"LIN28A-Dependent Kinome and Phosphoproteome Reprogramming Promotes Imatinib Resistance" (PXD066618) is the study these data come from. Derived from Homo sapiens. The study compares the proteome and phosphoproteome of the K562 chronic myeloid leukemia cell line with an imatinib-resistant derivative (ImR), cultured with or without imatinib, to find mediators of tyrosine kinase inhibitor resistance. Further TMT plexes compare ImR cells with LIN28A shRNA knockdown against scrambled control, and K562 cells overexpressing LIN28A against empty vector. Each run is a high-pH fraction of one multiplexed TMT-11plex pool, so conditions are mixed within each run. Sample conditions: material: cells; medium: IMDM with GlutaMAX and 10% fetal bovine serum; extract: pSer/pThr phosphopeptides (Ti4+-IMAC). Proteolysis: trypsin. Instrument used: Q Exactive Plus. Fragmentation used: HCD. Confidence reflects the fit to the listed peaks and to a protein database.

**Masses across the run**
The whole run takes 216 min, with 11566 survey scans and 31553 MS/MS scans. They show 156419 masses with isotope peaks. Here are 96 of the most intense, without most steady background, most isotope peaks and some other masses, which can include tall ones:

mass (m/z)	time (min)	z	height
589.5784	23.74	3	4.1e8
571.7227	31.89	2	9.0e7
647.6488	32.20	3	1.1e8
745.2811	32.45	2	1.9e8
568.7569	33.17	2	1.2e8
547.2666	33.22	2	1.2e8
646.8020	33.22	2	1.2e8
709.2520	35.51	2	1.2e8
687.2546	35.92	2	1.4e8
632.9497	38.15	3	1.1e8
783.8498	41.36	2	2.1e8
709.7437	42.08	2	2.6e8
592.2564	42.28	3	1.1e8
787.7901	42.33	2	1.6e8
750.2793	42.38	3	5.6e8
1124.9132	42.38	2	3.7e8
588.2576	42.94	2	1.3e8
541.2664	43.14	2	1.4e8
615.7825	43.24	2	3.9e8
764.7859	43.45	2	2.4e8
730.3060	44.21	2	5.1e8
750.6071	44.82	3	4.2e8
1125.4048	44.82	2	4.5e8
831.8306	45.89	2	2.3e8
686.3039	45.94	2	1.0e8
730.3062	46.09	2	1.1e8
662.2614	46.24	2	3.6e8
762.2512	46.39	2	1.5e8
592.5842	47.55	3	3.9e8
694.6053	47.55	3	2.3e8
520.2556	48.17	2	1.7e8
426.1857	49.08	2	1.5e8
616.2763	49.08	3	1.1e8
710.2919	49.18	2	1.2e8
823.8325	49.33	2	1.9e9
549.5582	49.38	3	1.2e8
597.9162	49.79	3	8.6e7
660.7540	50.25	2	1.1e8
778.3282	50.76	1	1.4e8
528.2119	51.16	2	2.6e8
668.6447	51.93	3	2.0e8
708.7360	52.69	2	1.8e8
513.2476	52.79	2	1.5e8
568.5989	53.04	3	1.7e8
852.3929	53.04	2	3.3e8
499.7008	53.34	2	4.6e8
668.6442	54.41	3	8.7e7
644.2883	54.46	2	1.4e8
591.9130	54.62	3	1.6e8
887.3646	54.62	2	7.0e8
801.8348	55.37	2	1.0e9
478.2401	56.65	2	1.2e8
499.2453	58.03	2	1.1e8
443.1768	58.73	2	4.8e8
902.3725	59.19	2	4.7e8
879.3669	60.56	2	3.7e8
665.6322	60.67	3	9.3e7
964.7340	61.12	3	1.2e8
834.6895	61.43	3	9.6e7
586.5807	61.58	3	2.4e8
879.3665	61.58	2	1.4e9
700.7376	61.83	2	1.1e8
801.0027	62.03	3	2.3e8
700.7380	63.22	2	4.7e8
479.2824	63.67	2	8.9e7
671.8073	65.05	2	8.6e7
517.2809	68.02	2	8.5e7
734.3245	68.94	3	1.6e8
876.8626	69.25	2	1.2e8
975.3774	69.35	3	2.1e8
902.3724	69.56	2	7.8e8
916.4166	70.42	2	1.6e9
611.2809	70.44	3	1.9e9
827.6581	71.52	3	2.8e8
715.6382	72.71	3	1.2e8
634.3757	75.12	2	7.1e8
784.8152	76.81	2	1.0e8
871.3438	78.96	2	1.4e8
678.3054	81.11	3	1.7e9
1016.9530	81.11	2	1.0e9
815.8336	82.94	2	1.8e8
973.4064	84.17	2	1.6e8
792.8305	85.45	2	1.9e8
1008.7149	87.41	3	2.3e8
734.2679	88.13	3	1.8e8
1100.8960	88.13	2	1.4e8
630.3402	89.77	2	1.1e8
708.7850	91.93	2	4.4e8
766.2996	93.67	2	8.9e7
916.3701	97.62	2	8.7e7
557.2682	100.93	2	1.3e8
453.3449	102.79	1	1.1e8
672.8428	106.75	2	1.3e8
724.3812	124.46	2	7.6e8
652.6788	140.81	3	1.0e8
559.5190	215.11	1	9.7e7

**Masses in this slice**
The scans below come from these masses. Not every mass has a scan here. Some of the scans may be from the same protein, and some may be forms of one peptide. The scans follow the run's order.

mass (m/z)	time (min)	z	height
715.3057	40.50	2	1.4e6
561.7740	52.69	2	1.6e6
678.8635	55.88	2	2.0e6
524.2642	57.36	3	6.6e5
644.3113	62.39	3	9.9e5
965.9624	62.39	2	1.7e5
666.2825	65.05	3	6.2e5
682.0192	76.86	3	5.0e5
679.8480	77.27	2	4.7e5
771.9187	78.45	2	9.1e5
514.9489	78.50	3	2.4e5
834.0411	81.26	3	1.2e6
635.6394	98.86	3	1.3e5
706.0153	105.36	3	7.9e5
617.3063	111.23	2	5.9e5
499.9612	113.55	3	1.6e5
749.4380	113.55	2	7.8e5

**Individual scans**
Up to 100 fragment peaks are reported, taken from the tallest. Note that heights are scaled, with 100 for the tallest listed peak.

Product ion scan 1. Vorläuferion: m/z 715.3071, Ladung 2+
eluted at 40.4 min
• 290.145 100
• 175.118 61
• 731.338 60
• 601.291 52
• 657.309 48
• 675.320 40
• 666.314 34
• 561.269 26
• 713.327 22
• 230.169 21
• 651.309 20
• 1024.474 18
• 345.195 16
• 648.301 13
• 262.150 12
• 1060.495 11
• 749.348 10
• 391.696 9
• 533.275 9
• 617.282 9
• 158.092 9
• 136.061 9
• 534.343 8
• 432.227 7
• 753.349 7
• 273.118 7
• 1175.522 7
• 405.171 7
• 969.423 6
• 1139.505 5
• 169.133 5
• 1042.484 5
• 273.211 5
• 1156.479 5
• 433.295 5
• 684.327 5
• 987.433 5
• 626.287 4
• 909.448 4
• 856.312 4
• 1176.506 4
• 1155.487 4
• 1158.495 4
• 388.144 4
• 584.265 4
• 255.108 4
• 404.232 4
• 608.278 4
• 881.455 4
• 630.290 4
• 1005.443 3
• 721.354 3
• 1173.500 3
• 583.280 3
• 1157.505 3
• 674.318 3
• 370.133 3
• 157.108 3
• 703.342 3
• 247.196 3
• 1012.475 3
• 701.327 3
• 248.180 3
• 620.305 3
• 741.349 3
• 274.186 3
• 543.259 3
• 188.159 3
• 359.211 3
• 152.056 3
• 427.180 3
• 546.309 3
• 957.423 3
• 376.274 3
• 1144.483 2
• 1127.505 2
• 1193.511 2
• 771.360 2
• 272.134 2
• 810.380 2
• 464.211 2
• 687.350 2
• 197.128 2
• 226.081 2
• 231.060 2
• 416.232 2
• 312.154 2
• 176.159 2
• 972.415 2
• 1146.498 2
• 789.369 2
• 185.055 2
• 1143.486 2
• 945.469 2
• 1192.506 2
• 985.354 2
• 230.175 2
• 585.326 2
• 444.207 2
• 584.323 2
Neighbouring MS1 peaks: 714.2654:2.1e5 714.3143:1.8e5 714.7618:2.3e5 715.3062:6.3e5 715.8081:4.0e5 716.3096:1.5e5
Call: [+229.1629]-DSEST[+79.9663]PVDDR (prob. 0.99)
From: Probable ATP-dependent RNA helicase DDX20 (DDX20, Q9UHI6)
Matched peaks: 290.15 y2, 175.12 y1, 731.34 b5-H3PO4, 601.29 y5, 666.31 precursor-H3PO4²⁺, 561.27 b3, 230.17 whole tag, 345.20 b1, 648.30 b4, 533.28 a3, 158.09 y1-NH3, 432.23 b2, 273.12 y2-NH3, 405.17 y3, 169.13 internal PV-CO, 1042.48 b8-H3PO4, 684.33 y6-H3PO4, 987.43 y9-H3PO4, 388.14 y3-NH3, 584.27 y5-NH3, 404.23 a2, 630.29 b4-H2O, 583.28 y5-H2O, 1157.51 b9-H3PO4, 157.11 y1-H2O, 620.31 a4, 543.26 b3-H2O, 427.18 internal PVDD, 771.36 y7-H3PO4, 272.13 y2-H2O, 197.13 internal PV, 231.06 internal DD, 312.15 internal PVD

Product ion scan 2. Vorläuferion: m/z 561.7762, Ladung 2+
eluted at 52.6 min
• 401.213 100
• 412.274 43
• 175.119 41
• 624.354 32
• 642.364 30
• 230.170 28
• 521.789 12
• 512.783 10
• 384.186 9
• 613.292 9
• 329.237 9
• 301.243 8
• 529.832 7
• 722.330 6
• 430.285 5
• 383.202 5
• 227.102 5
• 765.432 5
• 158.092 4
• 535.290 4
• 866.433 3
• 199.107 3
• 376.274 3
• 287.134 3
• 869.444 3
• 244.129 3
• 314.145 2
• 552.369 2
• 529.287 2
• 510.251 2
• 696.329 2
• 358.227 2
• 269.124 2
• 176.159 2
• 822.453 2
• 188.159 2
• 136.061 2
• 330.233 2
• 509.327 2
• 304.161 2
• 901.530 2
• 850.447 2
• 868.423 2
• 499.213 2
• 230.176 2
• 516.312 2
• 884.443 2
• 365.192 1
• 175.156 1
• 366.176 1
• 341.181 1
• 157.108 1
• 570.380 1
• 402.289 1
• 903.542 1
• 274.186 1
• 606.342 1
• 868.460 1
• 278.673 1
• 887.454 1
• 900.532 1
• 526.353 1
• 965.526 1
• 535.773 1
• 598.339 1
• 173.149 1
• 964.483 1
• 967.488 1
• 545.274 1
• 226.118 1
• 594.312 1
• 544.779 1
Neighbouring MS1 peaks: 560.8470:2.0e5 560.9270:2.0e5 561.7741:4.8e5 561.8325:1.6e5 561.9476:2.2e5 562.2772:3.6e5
Call: [+229.1629]-VT[+79.9663]PDPER (prob. 0.99)
From: Signal recognition particle subunit SRP72 (SRP72, O76094)
Matched peaks: 401.21 y3, 412.27 b2-H3PO4, 175.12 y1, 624.35 b4-H3PO4, 230.17 whole tag, 512.78 precursor-H3PO4²⁺, 384.19 y3-NH3, 613.29 y5, 329.24 b1, 301.24 a1, 722.33 b4, 383.20 y3-H2O, 227.10 internal PE, 158.09 y1-NH3, 199.11 internal PE-CO, 287.13 y2-NH3, 510.25 b2, 696.33 y6-H3PO4, 509.33 b3-H3PO4, 304.16 y2, 850.45 b6-H3PO4, 499.21 y4-NH3, 157.11 y1-H2O

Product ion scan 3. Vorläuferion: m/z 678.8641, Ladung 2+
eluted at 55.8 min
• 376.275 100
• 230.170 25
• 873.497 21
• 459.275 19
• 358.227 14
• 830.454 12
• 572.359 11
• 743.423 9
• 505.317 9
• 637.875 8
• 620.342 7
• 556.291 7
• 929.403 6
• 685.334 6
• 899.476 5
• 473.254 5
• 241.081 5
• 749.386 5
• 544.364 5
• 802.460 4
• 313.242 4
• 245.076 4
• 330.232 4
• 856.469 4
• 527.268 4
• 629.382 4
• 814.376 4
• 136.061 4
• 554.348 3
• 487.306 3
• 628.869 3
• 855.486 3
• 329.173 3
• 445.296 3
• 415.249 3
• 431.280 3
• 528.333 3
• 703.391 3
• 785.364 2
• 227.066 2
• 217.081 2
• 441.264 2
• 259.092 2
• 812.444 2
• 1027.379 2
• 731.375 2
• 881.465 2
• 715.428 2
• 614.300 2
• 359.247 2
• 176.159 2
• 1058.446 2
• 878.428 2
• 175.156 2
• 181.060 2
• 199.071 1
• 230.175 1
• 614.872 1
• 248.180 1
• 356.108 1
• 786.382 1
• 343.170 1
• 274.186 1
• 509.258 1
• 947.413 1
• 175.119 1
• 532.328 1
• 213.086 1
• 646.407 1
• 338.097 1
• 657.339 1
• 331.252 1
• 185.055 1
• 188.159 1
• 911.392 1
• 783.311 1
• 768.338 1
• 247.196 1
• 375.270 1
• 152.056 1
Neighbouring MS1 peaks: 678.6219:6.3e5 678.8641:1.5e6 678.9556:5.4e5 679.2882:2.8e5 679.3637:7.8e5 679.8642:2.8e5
Call: [+229.1629]-QTIGNSC[+47.9847]K[+229.1629] (prob. 0.90)
From: Eukaryotic translation initiation factor 5 (EIF5, P55010)
Matched peaks: 376.28 y1, 230.17 whole tag, 459.28 b2, 358.23 b1, 830.45 b6, 572.36 b3, 743.42 b5, 544.36 a3, 802.46 a6, 330.23 a1, 527.27 y2, 629.38 b4, 554.35 b3-H2O, 431.28 a2, 785.36 y5, 441.26 b2-H2O, 812.44 b6-H2O, 715.43 a5, 614.30 y3, 359.25 y1-NH3, 509.26 y2-H2O, 768.34 y5-NH3

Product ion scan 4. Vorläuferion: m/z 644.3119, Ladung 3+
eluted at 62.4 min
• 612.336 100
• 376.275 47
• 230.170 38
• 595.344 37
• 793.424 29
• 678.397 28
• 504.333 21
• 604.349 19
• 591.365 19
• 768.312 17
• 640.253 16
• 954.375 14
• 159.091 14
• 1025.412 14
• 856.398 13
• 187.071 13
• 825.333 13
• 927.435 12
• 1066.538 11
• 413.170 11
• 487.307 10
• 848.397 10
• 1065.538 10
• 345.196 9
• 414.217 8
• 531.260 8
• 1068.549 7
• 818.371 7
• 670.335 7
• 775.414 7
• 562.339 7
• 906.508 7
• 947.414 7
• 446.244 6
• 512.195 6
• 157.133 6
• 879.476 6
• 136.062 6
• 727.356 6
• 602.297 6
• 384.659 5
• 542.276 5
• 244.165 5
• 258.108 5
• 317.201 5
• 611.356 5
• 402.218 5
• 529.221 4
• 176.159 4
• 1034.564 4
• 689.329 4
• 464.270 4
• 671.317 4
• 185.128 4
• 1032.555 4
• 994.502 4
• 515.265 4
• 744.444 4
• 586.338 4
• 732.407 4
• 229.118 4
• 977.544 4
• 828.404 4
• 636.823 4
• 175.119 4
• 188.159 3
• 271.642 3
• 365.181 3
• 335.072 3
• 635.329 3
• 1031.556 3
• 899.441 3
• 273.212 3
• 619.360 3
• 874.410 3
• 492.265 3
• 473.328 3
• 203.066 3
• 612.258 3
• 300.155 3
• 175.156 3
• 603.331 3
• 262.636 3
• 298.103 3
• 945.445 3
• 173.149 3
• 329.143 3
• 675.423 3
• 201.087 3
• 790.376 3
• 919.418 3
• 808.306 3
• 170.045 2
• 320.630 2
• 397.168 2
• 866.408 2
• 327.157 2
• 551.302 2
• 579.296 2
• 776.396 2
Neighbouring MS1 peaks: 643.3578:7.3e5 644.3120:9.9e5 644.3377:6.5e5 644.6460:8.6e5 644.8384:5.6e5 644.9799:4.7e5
Call: [+229.1629]-S[+79.9663]DQQGEALDSSQK[+229.1629] (prob. 0.99)
From: Leucine-rich repeat flightless-interacting protein 1 (LRRFIP1, Q32MZ4)
Matched peaks: 376.28 y1, 230.17 whole tag, 793.42 y5, 678.40 y4, 504.33 y2, 591.37 y3, 768.31 b4, 640.25 b3, 954.38 b6, 1025.41 b7, 856.40 b6-H3PO4, 825.33 b5, 927.44 b7-H3PO4, 487.31 y2-NH3, 414.22 b2-H3PO4, 670.34 b4-H3PO4, 775.41 y5-H2O, 906.51 y6, 512.20 b2, 727.36 b5-H3PO4, 542.28 b3-H3PO4, 258.11 internal GEA, 977.54 y7, 612.26 a3, 300.16 internal ALD, 808.31 b5-NH3, 397.17 b1, 776.40 y5-NH3

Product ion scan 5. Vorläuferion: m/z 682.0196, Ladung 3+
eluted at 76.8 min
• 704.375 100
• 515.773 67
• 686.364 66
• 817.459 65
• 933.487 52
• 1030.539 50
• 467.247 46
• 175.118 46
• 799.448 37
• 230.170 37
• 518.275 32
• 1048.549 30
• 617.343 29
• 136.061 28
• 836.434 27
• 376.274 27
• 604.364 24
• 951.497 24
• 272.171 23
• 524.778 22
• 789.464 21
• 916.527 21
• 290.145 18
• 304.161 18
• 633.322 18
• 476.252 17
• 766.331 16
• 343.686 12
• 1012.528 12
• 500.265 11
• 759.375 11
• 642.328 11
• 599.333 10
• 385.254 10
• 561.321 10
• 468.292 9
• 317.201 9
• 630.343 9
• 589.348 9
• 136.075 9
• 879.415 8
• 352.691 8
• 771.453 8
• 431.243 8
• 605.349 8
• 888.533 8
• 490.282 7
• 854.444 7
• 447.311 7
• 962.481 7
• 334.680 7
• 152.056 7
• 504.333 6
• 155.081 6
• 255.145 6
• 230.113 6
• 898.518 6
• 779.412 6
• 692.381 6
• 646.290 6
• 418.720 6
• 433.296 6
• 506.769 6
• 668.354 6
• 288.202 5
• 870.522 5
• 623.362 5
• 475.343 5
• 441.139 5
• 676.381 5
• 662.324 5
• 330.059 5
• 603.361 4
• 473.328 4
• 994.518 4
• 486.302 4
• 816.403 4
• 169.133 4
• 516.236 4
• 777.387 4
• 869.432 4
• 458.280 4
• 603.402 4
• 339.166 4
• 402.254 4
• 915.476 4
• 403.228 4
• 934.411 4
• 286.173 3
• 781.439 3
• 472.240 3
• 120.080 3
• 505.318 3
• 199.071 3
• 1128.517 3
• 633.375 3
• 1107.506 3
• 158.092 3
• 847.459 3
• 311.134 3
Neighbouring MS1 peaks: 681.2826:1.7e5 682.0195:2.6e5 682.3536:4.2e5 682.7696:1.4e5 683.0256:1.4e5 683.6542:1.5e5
Call: [+229.1629]-SNSVSLVPPGSS[+79.9663]HTLPR (prob. 0.85); or [+229.1629]-SNSVSLVPPGS[+79.9663]SHTLPR (prob. 0.10)
The fragments leave the site open.
From: Rapamycin-insensitive companion of mTOR (RICTOR, Q6R327)
Matched peaks, taking the likeliest candidate: 704.38 b5, 515.77 y10-H3PO4²⁺, 686.36 b5-H2O, 817.46 b6, 933.49 y9-H3PO4, 1030.54 y10-H3PO4, 467.25 y9-H3PO4²⁺, 175.12 y1, 799.45 b6-H2O, 230.17 whole tag, 518.28 b3, 617.34 b4, 836.43 y8-H3PO4, 272.17 y2, 789.46 a6, 916.53 b7, 500.27 b3-H2O, 599.33 b4-H2O, 385.25 y3, 468.29 y4-H2O, 317.20 b1, 589.35 a4, 431.24 b2, 605.35 y5-H2O, 888.53 a7, 490.28 a3, 155.08 internal PG, 255.15 y2-NH3, 898.52 b7-H2O, 779.41 y7-H3PO4, 692.38 y6-H3PO4, 418.72 y8-H3PO4²⁺, 623.36 y5, 676.38 a5, 662.32 y12-NH3²⁺, 486.30 y4, 516.24 y9²⁺, 339.17 internal PPGS, 934.41 y8, 1128.52 y10, 158.09 y1-NH3

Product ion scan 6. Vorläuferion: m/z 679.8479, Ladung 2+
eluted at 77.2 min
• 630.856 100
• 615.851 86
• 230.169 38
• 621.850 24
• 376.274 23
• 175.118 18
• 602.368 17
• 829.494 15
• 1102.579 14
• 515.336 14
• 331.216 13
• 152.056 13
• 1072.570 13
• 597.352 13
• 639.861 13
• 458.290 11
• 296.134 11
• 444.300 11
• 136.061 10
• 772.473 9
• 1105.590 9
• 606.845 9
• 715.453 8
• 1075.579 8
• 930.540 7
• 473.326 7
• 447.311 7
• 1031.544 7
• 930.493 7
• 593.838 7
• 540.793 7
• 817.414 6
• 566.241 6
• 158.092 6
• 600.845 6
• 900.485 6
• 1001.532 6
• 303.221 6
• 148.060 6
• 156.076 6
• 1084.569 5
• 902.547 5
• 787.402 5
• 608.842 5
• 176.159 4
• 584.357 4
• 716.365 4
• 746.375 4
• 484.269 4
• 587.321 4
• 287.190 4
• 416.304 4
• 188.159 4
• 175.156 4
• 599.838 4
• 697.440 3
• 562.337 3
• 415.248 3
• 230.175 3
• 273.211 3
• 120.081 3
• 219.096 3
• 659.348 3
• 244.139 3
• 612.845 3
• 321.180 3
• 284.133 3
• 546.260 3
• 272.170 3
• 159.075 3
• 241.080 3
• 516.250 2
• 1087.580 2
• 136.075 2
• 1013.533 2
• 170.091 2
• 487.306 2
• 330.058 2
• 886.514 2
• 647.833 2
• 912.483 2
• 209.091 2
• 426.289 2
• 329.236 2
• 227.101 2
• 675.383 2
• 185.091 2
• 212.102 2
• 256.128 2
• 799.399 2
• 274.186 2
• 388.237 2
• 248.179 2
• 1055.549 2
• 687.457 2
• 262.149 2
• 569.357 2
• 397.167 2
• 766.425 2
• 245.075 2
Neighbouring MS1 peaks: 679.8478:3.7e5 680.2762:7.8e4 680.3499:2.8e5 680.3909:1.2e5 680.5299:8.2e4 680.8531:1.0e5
Call: [+229.1629]-TLASLGGTS[+79.9663]SR (prob. 0.50); or [+229.1629]-TLASLGGTSS[+79.9663]R (prob. 0.45)
The fragments leave the site open.
From: Leucine-rich repeat flightless-interacting protein 1 (LRRFIP1, Q32MZ4)
Matched peaks, taking the likeliest candidate: 630.86 precursor-H3PO4²⁺, 230.17 whole tag, 175.12 y1, 602.37 b4, 829.49 b7, 515.34 b3, 331.22 b1, 444.30 b2, 772.47 b6, 715.45 b5, 930.54 b8, 930.49 y10-H3PO4, 817.41 y9-H3PO4, 158.09 y1-NH3, 303.22 a1, 902.55 a8, 584.36 b4-H2O, 746.38 y8-H3PO4, 416.30 a2, 697.44 b5-H2O, 659.35 y7-H3PO4, 244.14 y2-H2O, 546.26 y6-H3PO4, 426.29 b2-H2O, 687.46 a5, 262.15 y2

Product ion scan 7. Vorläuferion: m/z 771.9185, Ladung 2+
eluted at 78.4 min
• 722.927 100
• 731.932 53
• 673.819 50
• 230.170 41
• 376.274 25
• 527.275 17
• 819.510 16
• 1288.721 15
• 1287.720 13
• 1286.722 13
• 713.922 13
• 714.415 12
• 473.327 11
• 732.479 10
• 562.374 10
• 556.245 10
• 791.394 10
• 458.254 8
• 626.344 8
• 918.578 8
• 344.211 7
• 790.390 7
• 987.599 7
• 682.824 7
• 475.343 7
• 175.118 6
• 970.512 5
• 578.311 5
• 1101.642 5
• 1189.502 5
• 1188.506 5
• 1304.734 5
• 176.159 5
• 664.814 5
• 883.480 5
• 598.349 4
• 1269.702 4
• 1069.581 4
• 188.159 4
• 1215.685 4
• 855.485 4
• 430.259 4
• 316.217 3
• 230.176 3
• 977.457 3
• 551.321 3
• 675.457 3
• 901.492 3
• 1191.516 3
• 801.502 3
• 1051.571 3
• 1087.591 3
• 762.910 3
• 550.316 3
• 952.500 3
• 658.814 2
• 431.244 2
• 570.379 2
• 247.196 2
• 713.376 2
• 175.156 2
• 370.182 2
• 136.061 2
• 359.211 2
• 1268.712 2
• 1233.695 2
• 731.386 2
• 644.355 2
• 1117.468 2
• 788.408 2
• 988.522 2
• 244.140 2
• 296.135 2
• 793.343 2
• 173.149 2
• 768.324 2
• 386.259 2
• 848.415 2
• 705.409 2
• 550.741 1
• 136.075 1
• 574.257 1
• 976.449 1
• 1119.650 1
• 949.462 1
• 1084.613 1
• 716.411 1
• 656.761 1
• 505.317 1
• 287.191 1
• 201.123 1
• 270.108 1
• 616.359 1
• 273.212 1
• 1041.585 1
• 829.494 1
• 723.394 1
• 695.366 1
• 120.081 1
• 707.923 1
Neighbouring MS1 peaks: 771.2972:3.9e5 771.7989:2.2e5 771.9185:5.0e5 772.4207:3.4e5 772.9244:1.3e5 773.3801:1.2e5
Call: [+229.1629]-NNS[+79.9663]VSGLSVK[+229.1629] (prob. 0.99)
From: Probable ATP-dependent RNA helicase DDX20 (DDX20, Q9UHI6)
Matched peaks: 722.93 precursor-H3PO4²⁺, 230.17 whole tag, 376.27 y1, 527.28 b3-H3PO4, 819.51 y6, 732.48 y5, 562.37 y3, 458.25 b2, 626.34 b4-H3PO4, 918.58 y7, 344.21 b1, 987.60 y8-H3PO4, 475.34 y2, 970.51 b8-H3PO4, 1101.64 y9-H3PO4, 883.48 b7-H3PO4, 1069.58 b9-H3PO4, 430.26 a2, 316.22 a1, 551.32 y9-H3PO4²⁺, 675.46 y4, 801.50 y6-H2O, 762.91 precursor-H2O²⁺, 713.38 b5-H3PO4, 793.34 b5-H2O

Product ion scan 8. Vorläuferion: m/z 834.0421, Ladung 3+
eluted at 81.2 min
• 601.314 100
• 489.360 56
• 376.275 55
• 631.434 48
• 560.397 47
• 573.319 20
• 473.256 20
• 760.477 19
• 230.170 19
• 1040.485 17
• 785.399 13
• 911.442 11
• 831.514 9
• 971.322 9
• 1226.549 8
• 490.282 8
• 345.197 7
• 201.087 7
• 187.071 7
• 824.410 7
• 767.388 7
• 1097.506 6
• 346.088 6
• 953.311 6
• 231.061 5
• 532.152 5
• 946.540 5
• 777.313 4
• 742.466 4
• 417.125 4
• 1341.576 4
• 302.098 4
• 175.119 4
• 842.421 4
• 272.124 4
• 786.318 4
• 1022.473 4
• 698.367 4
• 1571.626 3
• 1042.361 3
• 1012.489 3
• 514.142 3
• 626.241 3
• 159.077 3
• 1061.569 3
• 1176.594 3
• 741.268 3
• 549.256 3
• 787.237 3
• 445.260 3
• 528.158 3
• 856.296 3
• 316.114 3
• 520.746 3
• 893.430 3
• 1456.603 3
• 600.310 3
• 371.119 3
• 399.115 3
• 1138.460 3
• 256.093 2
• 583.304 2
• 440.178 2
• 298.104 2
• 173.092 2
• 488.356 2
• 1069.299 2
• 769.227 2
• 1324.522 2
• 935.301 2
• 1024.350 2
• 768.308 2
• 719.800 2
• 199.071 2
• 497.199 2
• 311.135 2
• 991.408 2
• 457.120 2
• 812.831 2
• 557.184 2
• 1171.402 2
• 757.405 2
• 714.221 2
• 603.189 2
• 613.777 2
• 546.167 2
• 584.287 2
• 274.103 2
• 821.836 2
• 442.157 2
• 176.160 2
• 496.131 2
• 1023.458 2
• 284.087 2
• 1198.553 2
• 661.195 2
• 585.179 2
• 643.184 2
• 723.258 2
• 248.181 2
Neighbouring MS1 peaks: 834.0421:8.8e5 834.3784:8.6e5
Call: [+229.1629]-DQQPSGS[+79.9663]EGEDDDAEAALK[+229.1629] (prob. 0.98)
From: THUMP domain-containing protein 1 (THUMPD1, Q9NXG2)
Matched peaks: 601.31 b3, 489.36 y2, 376.28 y1, 631.43 y4, 560.40 y3, 573.32 a3, 473.26 b2, 760.48 y5, 230.17 whole tag, 1040.49 b8-H3PO4, 785.40 b5, 911.44 b7-H3PO4, 831.51 y6, 1226.55 b10-H3PO4, 345.20 b1, 201.09 internal AE, 187.07 internal EG, 824.41 b6-H2O, 767.39 b5-H2O, 1097.51 b9-H3PO4, 346.09 internal DDD, 231.06 internal DD, 946.54 y7, 742.47 y5-H2O, 417.13 internal GEDD, 1341.58 b11-H3PO4, 302.10 internal GED, 842.42 b6, 272.12 internal AEA, 698.37 b4, 1571.63 b13-H3PO4, 159.08 internal EG-CO, 1061.57 y8, 1176.59 y9, 445.26 a2, 316.11 internal EGE, 1456.60 b12-H3PO4, 1138.46 b8, 583.30 b3-H2O, 298.10 internal EGE-H2O, 173.09 internal AE-CO, 1324.52 b10, 991.41 b7-H2O, 757.41 a5, 584.29 b3-NH3, 284.09 internal GED-H2O

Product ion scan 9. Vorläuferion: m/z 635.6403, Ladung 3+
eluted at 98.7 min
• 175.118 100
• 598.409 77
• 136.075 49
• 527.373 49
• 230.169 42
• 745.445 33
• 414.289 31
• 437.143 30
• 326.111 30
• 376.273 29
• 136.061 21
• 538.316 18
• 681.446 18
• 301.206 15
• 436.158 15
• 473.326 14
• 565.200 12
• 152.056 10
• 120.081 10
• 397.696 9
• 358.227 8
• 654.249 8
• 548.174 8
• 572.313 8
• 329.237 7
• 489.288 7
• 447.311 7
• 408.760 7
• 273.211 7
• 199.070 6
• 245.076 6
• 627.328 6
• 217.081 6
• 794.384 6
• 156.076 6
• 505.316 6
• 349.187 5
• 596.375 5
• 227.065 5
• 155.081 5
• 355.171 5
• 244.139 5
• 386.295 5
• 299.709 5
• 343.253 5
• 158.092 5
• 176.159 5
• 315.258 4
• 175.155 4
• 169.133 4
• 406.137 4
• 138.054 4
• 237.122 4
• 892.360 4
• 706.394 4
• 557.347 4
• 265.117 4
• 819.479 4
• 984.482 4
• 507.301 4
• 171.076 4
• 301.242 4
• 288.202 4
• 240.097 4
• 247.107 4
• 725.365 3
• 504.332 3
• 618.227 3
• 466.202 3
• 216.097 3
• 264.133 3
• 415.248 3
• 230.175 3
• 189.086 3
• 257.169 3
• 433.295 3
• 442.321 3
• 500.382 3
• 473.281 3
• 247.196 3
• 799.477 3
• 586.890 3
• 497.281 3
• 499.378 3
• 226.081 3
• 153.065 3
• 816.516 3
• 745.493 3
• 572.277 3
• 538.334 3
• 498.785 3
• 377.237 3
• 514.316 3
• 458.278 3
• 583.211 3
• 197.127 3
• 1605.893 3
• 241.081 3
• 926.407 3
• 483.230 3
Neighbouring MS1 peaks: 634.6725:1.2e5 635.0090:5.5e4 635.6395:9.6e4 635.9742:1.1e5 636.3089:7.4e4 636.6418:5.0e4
Call: [+229.1629]-ALLAM[+15.9949]YTNQAEQC[+47.9847]R (prob. 0.90)
From: Signal recognition particle subunit SRP72 (SRP72, O76094)
Matched peaks: 175.12 y1, 598.41 b4, 136.08 Y immonium, 527.37 b3, 230.17 whole tag, 745.45 b5, 414.29 b2, 437.14 y3-NH3, 326.11 y2, 681.45 b5-CH4SO, 301.21 b1, 436.16 y3-H2O, 565.20 y4-H2O, 654.25 y5, 273.21 a1, 386.30 a2, 158.09 y1-NH3, 237.12 internal YT-CO, 265.12 internal YT, 247.11 internal YT-H2O, 216.10 internal TN, 499.38 a3, 583.21 y4

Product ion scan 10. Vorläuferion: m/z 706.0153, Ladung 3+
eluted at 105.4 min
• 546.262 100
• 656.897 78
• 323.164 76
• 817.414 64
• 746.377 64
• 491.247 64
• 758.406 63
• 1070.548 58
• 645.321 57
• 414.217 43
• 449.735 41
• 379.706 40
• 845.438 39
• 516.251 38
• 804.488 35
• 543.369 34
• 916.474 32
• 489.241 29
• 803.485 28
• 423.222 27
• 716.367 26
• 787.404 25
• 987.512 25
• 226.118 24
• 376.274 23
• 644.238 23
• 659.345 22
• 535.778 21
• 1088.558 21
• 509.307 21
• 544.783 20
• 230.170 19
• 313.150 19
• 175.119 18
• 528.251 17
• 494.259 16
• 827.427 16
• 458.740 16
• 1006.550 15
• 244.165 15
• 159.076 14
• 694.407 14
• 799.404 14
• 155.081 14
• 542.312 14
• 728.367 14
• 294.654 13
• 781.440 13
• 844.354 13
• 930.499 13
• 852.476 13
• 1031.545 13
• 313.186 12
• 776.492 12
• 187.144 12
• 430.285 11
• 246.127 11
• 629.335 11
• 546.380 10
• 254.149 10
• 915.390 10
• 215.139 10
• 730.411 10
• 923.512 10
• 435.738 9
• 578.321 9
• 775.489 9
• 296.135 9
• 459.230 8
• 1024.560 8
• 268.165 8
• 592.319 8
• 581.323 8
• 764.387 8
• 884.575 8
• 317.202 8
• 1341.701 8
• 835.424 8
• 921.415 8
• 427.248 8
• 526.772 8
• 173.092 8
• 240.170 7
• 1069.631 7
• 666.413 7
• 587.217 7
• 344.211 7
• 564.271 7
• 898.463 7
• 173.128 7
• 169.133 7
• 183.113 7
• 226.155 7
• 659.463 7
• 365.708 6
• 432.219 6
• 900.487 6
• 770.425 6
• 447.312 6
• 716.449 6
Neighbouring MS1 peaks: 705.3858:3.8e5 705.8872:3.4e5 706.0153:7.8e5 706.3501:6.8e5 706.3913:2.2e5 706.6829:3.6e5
Call: [+229.1629]-NM[+15.9949]PGLSAATLASLGGTSS[+79.9663]R (prob. 0.65); or [+229.1629]-NM[+15.9949]PGLSAATLASLGGTS[+79.9663]SR (prob. 0.25); or [+229.1629]-NM[+15.9949]PGLSAATLASLGGT[+79.9663]SSR (prob. 0.10)
The fragments leave the site open.
From: Leucine-rich repeat flightless-interacting protein 1 (LRRFIP1, Q32MZ4)
Matched peaks, taking the likeliest candidate: 546.26 y6-H3PO4, 817.41 y9-H3PO4, 746.38 y8-H3PO4, 491.25 b2, 758.41 b5, 1070.55 b9-H2O, 645.32 b4, 845.44 b6, 916.47 b7, 489.24 y5-H3PO4, 987.51 b8, 644.24 y6, 659.35 y7-H3PO4, 1088.56 b9, 230.17 whole tag, 175.12 y1, 827.43 b6-H2O, 694.41 b5-CH4SO, 781.44 b6-CH4SO, 844.35 y8, 930.50 y10-H3PO4, 852.48 b7-CH4SO, 1031.55 y11-H3PO4, 915.39 y9, 730.41 a5, 923.51 b8-CH4SO, 1024.56 b9-CH4SO, 268.17 internal PGL, 581.32 b4-CH4SO, 1341.70 b12-H2O, 427.25 b2-CH4SO, 587.22 y5, 344.21 b1, 898.46 b7-H2O, 432.22 y4-H3PO4

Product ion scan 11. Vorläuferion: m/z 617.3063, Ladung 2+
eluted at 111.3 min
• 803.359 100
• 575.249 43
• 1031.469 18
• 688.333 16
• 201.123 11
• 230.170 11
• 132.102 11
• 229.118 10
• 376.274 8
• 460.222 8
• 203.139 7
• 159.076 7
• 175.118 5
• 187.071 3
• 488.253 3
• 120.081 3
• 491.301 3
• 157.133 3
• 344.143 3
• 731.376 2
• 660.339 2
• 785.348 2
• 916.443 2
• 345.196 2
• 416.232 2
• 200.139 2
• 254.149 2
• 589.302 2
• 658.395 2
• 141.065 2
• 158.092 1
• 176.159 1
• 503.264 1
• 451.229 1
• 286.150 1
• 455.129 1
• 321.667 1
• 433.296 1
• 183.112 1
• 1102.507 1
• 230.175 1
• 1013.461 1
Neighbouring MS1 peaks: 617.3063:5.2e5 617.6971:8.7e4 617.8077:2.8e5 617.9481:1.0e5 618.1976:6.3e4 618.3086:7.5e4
Call: [+229.1629]-DDDIDIDAI (prob. 0.99)
From: Eukaryotic translation initiation factor 5 (EIF5, P55010)
Matched peaks: 803.36 b5, 575.25 b3, 1031.47 b7, 688.33 b4, 201.12 internal DI-CO, 230.17 whole tag, 132.10 y1, 229.12 internal DI, 460.22 b2, 203.14 y2, 159.08 internal DA-CO, 187.07 internal DA, 344.14 internal DDI, 660.34 a4, 785.35 b5-H2O, 916.44 b6, 345.20 b1, 1102.51 b8, 1013.46 b7-H2O

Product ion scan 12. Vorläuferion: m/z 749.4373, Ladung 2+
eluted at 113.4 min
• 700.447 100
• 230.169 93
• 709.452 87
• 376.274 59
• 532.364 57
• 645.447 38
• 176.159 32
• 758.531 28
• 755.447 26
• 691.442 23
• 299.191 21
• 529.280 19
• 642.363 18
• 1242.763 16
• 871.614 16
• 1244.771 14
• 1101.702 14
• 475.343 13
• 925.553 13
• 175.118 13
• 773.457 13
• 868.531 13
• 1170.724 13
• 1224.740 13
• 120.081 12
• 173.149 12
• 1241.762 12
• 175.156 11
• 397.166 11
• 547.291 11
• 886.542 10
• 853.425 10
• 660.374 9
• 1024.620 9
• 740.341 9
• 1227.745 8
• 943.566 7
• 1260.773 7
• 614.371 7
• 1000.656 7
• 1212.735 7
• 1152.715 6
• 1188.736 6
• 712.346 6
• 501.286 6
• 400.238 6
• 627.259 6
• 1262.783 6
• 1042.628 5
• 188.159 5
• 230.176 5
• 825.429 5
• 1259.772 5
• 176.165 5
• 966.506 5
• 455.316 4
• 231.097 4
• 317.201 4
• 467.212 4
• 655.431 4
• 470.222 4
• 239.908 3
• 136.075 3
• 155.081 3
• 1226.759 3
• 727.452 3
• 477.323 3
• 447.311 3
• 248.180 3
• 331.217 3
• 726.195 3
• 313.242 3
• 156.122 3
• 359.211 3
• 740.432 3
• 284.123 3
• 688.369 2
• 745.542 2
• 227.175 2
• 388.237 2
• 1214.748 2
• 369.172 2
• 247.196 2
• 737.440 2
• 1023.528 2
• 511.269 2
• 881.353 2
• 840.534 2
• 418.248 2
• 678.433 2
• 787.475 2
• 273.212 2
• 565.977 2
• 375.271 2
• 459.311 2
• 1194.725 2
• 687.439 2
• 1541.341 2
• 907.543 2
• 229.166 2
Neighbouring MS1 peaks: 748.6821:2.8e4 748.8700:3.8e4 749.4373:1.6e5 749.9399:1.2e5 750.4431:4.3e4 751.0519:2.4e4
Call: [+229.1629]-S[+79.9663]TELLLGVK[+229.1629] (prob. 0.98)
From: Rapamycin-insensitive companion of mTOR (RICTOR, Q6R327)
Matched peaks: 700.45 precursor-H3PO4²⁺, 230.17 whole tag, 376.27 y1, 532.36 y3, 645.45 y4, 758.53 y5, 755.45 b5-H3PO4, 529.28 b3-H3PO4, 642.36 b4-H3PO4, 871.61 y6, 1101.70 y8, 475.34 y2, 925.55 b7-H3PO4, 868.53 b6-H3PO4, 397.17 b1, 853.43 b5, 1024.62 b8-H3PO4, 740.34 b4, 1000.66 y7, 712.35 a4, 400.24 b2-H3PO4, 627.26 b3, 825.43 a5, 966.51 b6, 231.10 internal TE, 470.22 a2, 740.43 precursor-H2O²⁺, 227.18 internal LL, 369.17 a1, 1023.53 b7

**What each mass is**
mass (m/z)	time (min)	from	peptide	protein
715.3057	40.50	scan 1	[+229.1629]-DSEST[+79.9663]PVDDR	DDX20
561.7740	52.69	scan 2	[+229.1629]-VT[+79.9663]PDPER	SRP72
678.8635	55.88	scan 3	[+229.1629]-QTIGNSC[+47.9847]K[+229.1629]	EIF5
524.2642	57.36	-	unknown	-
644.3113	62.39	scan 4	[+229.1629]-S[+79.9663]DQQGEALDSSQK[+229.1629]	LRRFIP1
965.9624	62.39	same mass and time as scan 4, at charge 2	[+229.1629]-S[+79.9663]DQQGEALDSSQK[+229.1629]	LRRFIP1
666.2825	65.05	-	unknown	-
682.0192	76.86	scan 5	[+229.1629]-SNSVSLVPPGSS[+79.9663]HTLPR (site uncertain)	RICTOR
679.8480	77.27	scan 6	[+229.1629]-TLASLGGTS[+79.9663]SR (site uncertain)	LRRFIP1
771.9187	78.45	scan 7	[+229.1629]-NNS[+79.9663]VSGLSVK[+229.1629]	DDX20
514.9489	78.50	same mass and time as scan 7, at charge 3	[+229.1629]-NNS[+79.9663]VSGLSVK[+229.1629]	DDX20
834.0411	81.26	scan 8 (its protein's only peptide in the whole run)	[+229.1629]-DQQPSGS[+79.9663]EGEDDDAEAALK[+229.1629]	THUMPD1 (rests on one peptide)
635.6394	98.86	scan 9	[+229.1629]-ALLAM[+15.9949]YTNQAEQC[+47.9847]R	SRP72
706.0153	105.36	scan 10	[+229.1629]-NM[+15.9949]PGLSAATLASLGGTSS[+79.9663]R (site uncertain)	LRRFIP1
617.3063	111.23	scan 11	[+229.1629]-DDDIDIDAI	EIF5
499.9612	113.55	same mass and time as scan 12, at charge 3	[+229.1629]-S[+79.9663]TELLLGVK[+229.1629]	RICTOR
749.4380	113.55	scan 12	[+229.1629]-S[+79.9663]TELLLGVK[+229.1629]	RICTOR

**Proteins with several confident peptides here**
- Scans 1 and 7: 2 peptides of Probable ATP-dependent RNA helicase DDX20 (DDX20, Q9UHI6). These scans cover residues 498-507 and 684-693 of its 824 residues.
- Scans 2 and 9: 2 peptides of Signal recognition particle subunit SRP72 (SRP72, O76094). These scans cover residues 311-324 and 570-576 of its 671 residues.
- Scans 3 and 11: 2 peptides of Eukaryotic translation initiation factor 5 (EIF5, P55010). These scans cover residues 116-123 and 423-431 of its 431 residues.
- Scans 4, 6 and 10: 3 peptides of Leucine-rich repeat flightless-interacting protein 1 (LRRFIP1, Q32MZ4). These scans cover residues 99-117 and 555-567 of its 808 residues.
- Scans 5 and 12: 2 peptides of Rapamycin-insensitive companion of mTOR (RICTOR, Q6R327). These scans cover residues 1282-1298 and 1591-1599 of its 1708 residues.